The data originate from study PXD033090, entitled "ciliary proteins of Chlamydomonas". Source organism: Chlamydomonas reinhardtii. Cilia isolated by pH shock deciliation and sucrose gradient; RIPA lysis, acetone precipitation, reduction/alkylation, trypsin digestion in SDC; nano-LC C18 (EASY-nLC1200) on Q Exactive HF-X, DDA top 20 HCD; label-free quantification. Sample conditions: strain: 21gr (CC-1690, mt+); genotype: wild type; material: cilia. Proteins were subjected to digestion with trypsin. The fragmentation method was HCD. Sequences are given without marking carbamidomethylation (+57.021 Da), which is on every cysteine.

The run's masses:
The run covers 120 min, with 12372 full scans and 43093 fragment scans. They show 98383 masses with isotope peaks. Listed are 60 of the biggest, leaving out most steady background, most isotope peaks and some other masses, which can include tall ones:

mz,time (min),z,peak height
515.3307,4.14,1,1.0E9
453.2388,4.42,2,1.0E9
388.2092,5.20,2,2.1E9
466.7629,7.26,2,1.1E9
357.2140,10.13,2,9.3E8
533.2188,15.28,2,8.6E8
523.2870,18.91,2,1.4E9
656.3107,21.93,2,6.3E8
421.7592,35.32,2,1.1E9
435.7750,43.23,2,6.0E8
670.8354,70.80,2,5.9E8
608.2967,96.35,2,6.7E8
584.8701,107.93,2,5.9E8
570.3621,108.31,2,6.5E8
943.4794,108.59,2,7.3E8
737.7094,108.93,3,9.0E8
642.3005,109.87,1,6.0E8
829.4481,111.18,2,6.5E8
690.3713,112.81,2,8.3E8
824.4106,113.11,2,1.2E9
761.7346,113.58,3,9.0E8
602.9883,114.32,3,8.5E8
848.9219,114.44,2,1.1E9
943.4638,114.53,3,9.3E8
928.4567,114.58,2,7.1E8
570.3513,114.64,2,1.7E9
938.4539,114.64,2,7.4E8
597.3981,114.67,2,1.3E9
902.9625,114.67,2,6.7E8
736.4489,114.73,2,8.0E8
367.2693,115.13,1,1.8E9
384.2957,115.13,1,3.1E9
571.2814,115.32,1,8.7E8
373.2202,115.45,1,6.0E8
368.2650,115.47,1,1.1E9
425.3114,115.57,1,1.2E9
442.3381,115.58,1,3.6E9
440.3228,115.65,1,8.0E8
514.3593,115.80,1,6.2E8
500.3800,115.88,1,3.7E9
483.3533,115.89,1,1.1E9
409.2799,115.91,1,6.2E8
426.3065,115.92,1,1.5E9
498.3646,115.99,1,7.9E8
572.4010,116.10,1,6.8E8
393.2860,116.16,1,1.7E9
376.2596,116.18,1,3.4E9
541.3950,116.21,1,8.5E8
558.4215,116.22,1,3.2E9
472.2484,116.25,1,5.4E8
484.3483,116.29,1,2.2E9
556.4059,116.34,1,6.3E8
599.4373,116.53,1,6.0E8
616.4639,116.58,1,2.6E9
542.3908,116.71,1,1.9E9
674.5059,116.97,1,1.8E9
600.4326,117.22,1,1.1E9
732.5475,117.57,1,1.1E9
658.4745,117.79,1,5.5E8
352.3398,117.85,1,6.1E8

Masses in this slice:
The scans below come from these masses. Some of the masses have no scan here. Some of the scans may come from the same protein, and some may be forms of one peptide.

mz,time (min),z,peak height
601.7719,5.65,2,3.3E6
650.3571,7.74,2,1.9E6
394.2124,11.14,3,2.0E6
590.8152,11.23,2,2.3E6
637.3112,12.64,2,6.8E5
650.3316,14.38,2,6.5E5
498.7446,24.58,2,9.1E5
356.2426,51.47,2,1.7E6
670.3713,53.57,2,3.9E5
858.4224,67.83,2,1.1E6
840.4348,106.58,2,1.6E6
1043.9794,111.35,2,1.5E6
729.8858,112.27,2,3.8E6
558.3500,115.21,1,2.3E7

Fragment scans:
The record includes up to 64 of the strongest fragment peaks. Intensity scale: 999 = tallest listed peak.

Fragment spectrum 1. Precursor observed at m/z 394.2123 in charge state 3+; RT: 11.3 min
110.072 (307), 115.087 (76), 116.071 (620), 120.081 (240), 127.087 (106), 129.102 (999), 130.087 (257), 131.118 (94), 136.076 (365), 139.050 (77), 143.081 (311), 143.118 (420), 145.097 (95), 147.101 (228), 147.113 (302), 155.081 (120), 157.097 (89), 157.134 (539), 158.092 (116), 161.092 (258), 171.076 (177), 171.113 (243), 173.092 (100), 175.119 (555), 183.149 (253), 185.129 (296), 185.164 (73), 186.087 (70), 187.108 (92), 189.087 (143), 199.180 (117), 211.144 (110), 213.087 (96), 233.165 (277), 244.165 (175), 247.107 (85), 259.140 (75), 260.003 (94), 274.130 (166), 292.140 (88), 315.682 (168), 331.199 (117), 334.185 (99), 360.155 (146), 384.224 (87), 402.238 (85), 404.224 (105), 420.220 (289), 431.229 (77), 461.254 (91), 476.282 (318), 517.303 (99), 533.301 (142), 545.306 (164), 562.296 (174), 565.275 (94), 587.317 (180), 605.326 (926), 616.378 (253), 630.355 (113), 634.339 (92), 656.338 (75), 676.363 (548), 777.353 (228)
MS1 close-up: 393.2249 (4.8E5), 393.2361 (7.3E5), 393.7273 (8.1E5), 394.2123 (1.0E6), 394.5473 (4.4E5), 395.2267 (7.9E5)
Matched peaks:
147.11,y1+ +K
605.33,y5+
461.25,y8++ +STK
189.09,b2+ +ST
129.10,y1-H2O+
130.09,y1-NH3+
587.32,y5-H2O+
171.08,b2-H2O+
656.34,b7-NH3+
161.09,a2+
120.08,imm. F
Candidates: {"STASTKPDFVK": 0.90}
From: Flagellar associated protein (CHLRE_06g297200v5, A0A2K3DQN7)

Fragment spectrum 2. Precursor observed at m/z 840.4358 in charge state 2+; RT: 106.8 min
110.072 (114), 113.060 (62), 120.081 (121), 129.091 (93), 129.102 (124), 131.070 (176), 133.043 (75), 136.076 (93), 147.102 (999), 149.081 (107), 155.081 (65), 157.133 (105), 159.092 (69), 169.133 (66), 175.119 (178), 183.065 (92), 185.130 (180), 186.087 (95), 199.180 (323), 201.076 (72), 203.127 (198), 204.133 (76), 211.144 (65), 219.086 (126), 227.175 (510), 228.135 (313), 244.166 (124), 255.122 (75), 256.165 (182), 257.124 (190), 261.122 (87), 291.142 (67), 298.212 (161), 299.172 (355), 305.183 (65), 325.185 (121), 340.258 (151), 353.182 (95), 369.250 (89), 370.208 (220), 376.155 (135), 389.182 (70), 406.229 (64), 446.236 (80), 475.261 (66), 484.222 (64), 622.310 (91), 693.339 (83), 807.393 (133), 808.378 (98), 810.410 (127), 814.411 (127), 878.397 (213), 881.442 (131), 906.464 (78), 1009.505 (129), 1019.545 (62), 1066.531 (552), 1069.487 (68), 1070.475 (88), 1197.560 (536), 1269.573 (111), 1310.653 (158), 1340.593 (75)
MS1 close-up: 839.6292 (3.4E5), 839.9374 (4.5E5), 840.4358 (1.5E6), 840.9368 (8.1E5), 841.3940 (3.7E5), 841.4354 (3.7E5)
Matched peaks:
175.12,y1+ +R
475.26,y4+ +ATQ
810.41,y7+ +STF
881.44,y8+ +A
1009.51,y10+ +GA
1066.53,y11+ +G
1197.56,y12+ +M
1310.65,y13+ +L
228.14,b2+ +LN
299.17,b3+ +A
370.21,b4+ +A
353.18,b4-NH3+
186.09,int GGA
256.17,int AAL
257.12,int NAA
120.08,imm. F
Candidates: {"LNAALMGGAASTFATQR": 0.99}
From: Flagellar associated protein (CHLRE_06g297200v5, A0A2K3DQN7)

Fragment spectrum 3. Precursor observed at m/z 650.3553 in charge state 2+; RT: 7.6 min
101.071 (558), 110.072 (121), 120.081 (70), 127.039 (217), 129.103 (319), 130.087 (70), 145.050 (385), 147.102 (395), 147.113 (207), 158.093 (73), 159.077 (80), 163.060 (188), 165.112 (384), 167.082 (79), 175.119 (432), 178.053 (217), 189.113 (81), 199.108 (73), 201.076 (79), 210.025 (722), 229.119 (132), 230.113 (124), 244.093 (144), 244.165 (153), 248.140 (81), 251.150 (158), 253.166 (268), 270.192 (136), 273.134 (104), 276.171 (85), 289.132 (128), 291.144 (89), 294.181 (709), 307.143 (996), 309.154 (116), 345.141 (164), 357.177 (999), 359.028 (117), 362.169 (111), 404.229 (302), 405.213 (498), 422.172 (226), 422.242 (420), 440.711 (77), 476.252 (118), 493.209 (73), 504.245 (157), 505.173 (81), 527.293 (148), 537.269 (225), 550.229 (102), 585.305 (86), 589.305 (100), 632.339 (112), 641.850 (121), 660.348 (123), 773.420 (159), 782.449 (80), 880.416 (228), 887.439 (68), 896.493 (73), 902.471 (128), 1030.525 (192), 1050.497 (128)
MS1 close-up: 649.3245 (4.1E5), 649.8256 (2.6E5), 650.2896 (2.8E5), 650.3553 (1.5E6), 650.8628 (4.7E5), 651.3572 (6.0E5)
Matched peaks: none made
Candidates: no reliable match

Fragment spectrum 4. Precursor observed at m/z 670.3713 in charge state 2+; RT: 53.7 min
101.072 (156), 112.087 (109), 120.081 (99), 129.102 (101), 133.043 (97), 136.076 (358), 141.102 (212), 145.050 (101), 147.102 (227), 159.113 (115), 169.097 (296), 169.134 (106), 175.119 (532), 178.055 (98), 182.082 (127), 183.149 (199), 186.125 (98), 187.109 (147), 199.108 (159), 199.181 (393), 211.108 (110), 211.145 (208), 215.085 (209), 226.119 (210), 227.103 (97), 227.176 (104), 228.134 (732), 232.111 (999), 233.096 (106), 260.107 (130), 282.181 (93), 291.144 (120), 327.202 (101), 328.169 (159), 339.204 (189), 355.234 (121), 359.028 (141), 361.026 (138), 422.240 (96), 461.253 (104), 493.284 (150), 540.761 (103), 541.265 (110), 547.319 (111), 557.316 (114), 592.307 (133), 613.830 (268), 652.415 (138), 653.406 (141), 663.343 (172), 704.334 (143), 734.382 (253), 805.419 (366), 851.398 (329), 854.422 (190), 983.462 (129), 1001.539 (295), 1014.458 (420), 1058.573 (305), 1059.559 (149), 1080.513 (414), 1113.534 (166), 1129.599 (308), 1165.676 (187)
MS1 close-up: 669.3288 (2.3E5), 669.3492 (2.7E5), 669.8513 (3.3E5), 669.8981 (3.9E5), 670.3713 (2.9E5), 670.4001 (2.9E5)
Matched peaks:
175.12,y1+ +R
592.31,y6+
663.34,y7+ +A
734.38,y8+ +A
805.42,y9+ +A
1001.54,y11+ +PV
1129.60,y13+ +AG
613.83,y14++ +P
211.15,b2+ +LP
282.18,b3+ +A
339.20,b4+ +G
183.15,a2+
226.12,int PAG
422.24,int PAGPV
112.09,imm. R-NH3
Candidates: {"LPAGPVAAATGATSR": 0.99}
From: Uncharacterized protein (CHLRE_11g480600v5, A0A2K3D8N7)

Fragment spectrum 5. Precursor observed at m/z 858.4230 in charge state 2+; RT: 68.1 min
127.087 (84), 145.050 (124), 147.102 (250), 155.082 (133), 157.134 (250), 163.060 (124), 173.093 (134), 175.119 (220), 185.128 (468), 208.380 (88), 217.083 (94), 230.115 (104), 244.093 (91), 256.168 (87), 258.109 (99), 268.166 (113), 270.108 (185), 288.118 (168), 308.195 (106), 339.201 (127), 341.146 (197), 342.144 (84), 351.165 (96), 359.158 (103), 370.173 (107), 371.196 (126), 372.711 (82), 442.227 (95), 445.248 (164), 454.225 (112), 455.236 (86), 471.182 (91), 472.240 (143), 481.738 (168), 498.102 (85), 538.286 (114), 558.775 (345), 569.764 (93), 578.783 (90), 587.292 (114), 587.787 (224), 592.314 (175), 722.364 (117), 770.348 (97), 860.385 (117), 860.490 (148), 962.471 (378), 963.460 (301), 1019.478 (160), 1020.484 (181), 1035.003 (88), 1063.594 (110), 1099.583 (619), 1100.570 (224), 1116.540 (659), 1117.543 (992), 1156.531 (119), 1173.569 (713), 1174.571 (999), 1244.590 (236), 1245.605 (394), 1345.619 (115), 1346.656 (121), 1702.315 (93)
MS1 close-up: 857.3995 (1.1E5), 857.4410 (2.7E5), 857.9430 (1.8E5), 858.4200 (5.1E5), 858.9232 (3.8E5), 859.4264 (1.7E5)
Matched peaks:
175.12,y1+ +R
445.25,y5+
592.31,y6+ +F
962.47,y10+
481.74,y10++
1019.48,y11+ +G
1116.54,y12+ +P
558.78,y12++
1173.57,y13+ +G
587.29,y13++
1244.59,y14+ +A
185.13,b2+ +LA
256.17,b3+ +A
371.20,b4+ +D
472.24,b5+ +T
1156.53,y13-NH3+
578.78,y13-NH3++
454.23,b5-H2O+
157.13,a2+
230.12,int TAG
258.11,int AAD
270.11,int ADT-H2O
288.12,int ADT
359.16,int AADT
1020.48,y11+ iso1
1174.57,y13+ iso1
Candidates: {"LAADTAGPGPGSEFGGGVR": 0.99}
From: Flagellar associated protein (CHLRE_06g297200v5, A0A2K3DQN7)

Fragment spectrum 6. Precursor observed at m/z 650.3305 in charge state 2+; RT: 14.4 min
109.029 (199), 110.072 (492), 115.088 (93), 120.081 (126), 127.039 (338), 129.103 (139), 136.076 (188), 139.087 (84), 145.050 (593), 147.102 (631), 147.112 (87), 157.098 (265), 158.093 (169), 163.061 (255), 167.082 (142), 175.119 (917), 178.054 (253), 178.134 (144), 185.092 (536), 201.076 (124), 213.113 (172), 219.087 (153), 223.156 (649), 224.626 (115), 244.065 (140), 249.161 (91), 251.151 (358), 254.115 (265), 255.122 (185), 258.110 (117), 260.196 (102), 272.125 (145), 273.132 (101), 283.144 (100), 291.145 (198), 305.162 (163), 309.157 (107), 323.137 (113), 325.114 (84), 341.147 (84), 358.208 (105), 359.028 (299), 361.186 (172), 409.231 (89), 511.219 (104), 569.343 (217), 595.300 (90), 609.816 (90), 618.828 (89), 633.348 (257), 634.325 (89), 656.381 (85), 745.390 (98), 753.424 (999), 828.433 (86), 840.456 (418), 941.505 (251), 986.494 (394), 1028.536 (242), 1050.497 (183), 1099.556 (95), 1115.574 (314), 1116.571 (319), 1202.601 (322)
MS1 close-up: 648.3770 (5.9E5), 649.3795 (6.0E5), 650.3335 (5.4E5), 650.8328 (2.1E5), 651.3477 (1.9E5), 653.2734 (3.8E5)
Matched peaks:
175.12,y1+ +R
569.34,y5+
753.42,y7+ +PS
840.46,y8+ +S
941.51,y9+ +T
1028.54,y10+ +S
1115.57,y11+ +S
1202.60,y12+ +S
185.09,b2+ +PS
272.13,b3+ +S
158.09,y1-NH3+
167.08,b2-H2O+
254.12,b3-H2O+
341.15,b4-H2O+
157.10,a2+
1116.57,y11+ iso1
Candidates: {"PSSSTSPSPSPIR": 0.99}
From: Uncharacterized protein (CHLRE_11g480600v5, A0A2K3D8N7)

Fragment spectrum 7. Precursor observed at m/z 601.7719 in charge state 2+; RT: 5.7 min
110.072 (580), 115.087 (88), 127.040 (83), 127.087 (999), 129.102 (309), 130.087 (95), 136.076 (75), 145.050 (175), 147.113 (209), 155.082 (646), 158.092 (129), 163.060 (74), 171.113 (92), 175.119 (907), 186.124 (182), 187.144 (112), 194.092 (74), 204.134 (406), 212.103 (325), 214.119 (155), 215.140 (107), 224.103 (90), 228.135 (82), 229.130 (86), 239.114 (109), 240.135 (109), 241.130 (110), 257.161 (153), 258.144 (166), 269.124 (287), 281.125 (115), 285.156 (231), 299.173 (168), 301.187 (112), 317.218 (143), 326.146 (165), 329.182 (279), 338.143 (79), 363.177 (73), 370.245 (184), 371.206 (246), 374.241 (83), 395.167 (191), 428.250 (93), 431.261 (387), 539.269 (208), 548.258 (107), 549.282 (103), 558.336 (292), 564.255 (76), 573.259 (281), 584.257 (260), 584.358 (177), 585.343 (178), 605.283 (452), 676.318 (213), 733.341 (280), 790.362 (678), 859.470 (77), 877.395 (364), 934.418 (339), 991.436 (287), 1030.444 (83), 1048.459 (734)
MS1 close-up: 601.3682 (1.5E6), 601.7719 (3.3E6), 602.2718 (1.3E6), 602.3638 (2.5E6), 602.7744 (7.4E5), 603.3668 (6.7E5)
Matched peaks:
175.12,y1+ +R
363.18,y3+ +GM
548.26,y6+ +GGA
605.28,y7+ +G
676.32,y8+ +A
733.34,y9+ +G
790.36,y10+ +G
877.40,y11+ +S
934.42,y12+ +G
991.44,y13+ +G
1048.46,y14+ +G
573.26,y15++ +P
155.08,b2+ +GP
212.10,b3+ +G
269.12,b4+ +G
326.15,b5+ +G
158.09,y1-NH3+
1030.44,y14-H2O+
564.26,y15-H2O++
194.09,b3-H2O+
395.17,b6-H2O+
127.09,a2+
241.13,a4+
Candidates: {"GPGGGSGGAGGGAGMR": 0.99}
From: Uncharacterized protein (CHLRE_11g480600v5, A0A2K3D8N7)

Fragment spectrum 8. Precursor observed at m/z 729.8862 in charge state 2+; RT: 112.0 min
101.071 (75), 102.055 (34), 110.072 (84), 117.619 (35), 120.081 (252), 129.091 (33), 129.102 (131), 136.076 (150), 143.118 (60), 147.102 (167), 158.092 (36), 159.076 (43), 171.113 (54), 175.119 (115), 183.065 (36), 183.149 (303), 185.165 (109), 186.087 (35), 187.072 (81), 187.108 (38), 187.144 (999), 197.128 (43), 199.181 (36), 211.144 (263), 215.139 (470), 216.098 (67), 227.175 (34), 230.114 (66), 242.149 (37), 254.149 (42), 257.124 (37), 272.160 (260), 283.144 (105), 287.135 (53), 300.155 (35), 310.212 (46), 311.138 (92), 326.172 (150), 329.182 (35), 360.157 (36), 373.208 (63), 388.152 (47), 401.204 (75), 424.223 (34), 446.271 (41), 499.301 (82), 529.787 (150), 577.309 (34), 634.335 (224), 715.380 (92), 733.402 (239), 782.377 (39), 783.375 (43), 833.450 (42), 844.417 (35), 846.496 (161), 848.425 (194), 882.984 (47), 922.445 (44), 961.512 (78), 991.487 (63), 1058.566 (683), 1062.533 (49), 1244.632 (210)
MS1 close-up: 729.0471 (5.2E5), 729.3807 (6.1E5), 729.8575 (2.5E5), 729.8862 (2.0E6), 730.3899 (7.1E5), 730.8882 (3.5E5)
Matched peaks:
175.12,y1+ +R
446.27,y4+ +SLA
577.31,y5+ +M
634.34,y6+ +G
733.40,y7+ +V
848.43,y8+ +D
961.51,y9+ +L
1058.57,y10+ +P
529.79,y10++
1244.63,y12+ +GE
215.14,b2+ +TL
272.16,b3+ +G
401.20,b4+ +E
158.09,y1-NH3+
197.13,b2-H2O+
254.15,b3-H2O+
187.14,a2+
373.21,a4+
143.12,int LG-CO
159.08,int GE-CO
171.11,int LG
183.15,int PL-CO
187.07,int GE
211.14,int PL
300.16,int LGE
326.17,int PLD
102.06,imm. E
Candidates: {"TLGEPLDVGMSLAR": 0.99}
From: Flagellar associated protein (CHLRE_06g297200v5, A0A2K3DQN7)

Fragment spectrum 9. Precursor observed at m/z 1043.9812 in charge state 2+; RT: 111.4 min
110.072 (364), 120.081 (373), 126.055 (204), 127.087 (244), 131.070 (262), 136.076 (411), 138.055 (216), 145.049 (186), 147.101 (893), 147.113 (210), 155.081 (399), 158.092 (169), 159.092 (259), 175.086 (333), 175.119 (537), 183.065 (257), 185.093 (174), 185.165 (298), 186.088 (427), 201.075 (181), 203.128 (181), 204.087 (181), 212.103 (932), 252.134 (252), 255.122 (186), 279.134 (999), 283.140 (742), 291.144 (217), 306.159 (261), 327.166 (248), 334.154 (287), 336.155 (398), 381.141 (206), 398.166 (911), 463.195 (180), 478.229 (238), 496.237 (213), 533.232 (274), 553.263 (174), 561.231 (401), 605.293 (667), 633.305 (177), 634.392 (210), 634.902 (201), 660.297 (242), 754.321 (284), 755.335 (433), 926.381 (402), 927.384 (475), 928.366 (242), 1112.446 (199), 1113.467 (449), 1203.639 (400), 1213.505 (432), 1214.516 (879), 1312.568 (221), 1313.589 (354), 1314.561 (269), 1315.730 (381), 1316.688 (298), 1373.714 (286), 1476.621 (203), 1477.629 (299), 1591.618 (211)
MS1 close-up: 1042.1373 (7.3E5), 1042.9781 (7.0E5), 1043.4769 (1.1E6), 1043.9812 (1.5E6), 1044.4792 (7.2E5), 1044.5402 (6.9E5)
Matched peaks:
175.12,y1+ +R
754.32,y6+
926.38,y8+ +GD
1112.45,y9+ +W
1213.51,y10+ +T
1312.57,y11+ +V
158.09,y1-NH3+
185.17,a2+
136.08,imm. Y
159.09,imm. W
927.38,y8+ iso1
1214.52,y10+ iso1
Candidates: {"VLPNADYVTWGDYAANCR at M+2": 0.85}
From: Flagellar associated protein (CHLRE_06g297200v5, A0A2K3DQN7)

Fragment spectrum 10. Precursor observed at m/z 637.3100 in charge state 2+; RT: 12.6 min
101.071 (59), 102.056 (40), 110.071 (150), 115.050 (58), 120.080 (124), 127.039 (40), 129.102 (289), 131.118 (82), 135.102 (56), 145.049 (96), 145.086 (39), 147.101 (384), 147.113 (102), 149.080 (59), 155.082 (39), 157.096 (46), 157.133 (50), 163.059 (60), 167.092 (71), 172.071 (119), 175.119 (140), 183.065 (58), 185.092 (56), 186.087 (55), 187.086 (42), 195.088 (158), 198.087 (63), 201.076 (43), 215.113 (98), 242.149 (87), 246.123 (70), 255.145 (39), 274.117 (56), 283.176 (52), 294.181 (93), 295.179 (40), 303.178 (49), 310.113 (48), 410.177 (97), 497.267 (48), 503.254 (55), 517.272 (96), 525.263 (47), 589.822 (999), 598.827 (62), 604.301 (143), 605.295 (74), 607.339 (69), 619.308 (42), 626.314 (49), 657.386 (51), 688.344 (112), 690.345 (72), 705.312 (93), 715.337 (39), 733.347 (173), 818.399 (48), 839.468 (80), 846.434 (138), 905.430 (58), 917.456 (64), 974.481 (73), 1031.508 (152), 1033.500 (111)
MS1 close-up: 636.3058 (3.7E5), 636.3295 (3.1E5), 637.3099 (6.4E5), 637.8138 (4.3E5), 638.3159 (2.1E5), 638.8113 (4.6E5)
Matched peaks:
175.12,y1+ +R
517.27,y5+
604.30,y6+ +S
733.35,y7+ +E
846.43,y8+ +L
917.46,y9+ +A
974.48,y10+ +G
1031.51,y11+ +G
115.05,b2+ +GG
172.07,b3+ +G
215.11,y2-NH3+
715.34,y7-H2O+
410.18,b7-H2O+
186.09,int GGA
242.15,int GAL
102.06,imm. E
Candidates: {"GGGAGGALESPTSGR": 0.99}
From: Uncharacterized protein (CHLRE_10g430650v5, A0A2K3D9U7)

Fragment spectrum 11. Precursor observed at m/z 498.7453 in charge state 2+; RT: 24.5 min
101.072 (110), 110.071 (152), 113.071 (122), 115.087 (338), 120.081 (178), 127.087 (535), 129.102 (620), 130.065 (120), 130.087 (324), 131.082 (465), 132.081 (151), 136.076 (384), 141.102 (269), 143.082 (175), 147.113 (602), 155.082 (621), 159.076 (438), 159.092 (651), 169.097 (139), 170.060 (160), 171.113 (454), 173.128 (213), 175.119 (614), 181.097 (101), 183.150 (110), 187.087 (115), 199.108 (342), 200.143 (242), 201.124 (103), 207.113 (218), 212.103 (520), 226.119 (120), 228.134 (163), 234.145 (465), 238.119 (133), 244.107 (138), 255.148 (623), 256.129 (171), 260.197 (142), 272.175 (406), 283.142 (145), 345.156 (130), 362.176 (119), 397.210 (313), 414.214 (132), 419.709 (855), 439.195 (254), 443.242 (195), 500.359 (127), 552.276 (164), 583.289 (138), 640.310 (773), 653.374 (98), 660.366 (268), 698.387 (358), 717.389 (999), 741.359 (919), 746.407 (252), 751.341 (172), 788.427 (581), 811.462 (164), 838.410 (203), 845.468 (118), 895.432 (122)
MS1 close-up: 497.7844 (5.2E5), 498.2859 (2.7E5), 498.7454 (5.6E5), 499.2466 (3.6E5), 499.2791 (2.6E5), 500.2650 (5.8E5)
Matched peaks:
147.11,y1+ +K
234.15,y2+ +S
397.21,y3+ +Y
583.29,y4+ +W
640.31,y5+ +G
741.36,y6+ +T
838.41,y7+ +P
419.71,y7++
895.43,y8+ +G
159.08,b2+ +TG
256.13,b3+ +P
129.10,y1-H2O+
130.09,y1-NH3+
283.14,y4-H2O++
362.18,y6-H2O++
238.12,b3-H2O+
131.08,a2+
228.13,a3+
345.16,int TGW
136.08,imm. Y
159.09,imm. W
Candidates: {"TGPTGWYSK": 0.99}
From: Flagellar associated protein (CHLRE_06g297200v5, A0A2K3DQN7)

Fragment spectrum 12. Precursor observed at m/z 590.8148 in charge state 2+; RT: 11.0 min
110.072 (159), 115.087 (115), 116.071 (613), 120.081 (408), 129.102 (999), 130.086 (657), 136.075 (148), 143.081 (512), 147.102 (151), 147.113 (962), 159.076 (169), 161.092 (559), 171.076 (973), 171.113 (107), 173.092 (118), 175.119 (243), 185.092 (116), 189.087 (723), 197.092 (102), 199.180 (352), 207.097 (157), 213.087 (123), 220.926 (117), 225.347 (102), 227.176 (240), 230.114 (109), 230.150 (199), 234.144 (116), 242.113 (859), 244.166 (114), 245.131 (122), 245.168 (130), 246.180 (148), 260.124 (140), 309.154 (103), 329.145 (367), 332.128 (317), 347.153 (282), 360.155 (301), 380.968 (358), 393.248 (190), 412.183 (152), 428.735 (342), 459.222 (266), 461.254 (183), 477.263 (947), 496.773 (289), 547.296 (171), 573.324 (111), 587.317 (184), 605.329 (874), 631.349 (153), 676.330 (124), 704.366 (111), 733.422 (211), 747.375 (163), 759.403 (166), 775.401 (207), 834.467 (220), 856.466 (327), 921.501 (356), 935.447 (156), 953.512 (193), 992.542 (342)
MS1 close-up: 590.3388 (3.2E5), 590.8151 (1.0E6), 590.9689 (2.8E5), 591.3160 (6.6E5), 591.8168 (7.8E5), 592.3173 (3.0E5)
Same neutral mass as scan 1, at another charge and at about the same time. Shared peaks include that scan's b2+, y1+, y5+ and y8++.
Matched peaks:
147.11,y1+ +K
246.18,y2+ +V
393.25,y3+ +F
605.33,y5+ +PD
733.42,y6+ +K
834.47,y7+ +T
921.50,y8+ +S
461.25,y8++
992.54,y9+ +A
496.77,y9++
547.30,y10++ +T
189.09,b2+ +ST
260.12,b3+ +A
347.15,b4+ +S
935.45,b9+
129.10,y1-H2O+
130.09,y1-NH3+
587.32,y5-H2O+
171.08,b2-H2O+
242.11,b3-H2O+
329.15,b4-H2O+
459.22,b9-H2O++
161.09,a2+
159.08,int AS
173.09,int TA
185.09,int PD-CO
213.09,int PD
230.15,int TK
360.16,int PDF
120.08,imm. F
Candidates: {"STASTKPDFVK": 0.99}
From: Flagellar associated protein (CHLRE_06g297200v5, A0A2K3DQN7)

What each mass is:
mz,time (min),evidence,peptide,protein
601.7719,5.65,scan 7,GPGGGSGGAGGGAGMR,Uncharacterized protein (A0A2K3D8N7)
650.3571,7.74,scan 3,unlabelled,-
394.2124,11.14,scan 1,STASTKPDFVK,Flagellar associated protein (A0A2K3DQN7)
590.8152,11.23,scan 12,STASTKPDFVK,Flagellar associated protein (A0A2K3DQN7)
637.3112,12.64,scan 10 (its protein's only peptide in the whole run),GGGAGGALESPTSGR,Uncharacterized protein (A0A2K3D9U7) (rests on one peptide)
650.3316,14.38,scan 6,PSSSTSPSPSPIR,Uncharacterized protein (A0A2K3D8N7)
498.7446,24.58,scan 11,TGPTGWYSK,Flagellar associated protein (A0A2K3DQN7)
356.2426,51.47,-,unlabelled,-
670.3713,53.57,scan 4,LPAGPVAAATGATSR,Uncharacterized protein (A0A2K3D8N7)
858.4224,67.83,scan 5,LAADTAGPGPGSEFGGGVR,Flagellar associated protein (A0A2K3DQN7)
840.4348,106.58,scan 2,LNAALMGGAASTFATQR,Flagellar associated protein (A0A2K3DQN7)
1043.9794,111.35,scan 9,VLPNADYVTWGDYAANCR at M+2,Flagellar associated protein (A0A2K3DQN7)
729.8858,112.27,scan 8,TLGEPLDVGMSLAR,Flagellar associated protein (A0A2K3DQN7)
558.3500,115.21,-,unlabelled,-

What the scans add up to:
- Scans 1, 2, 5, 8, 9, 11 and 12: 6 peptides of Flagellar associated protein (CHLRE_06g297200v5, A0A2K3DQN7). These scans cover residues 267-283, 298-316, 356-366, 381-394 and 403-429 of its 446 residues.
- Scans 4, 6 and 7: 3 peptides of Uncharacterized protein (CHLRE_11g480600v5, A0A2K3D8N7). These scans cover residues 113-127, 156-168 and 336-351 of its 446 residues.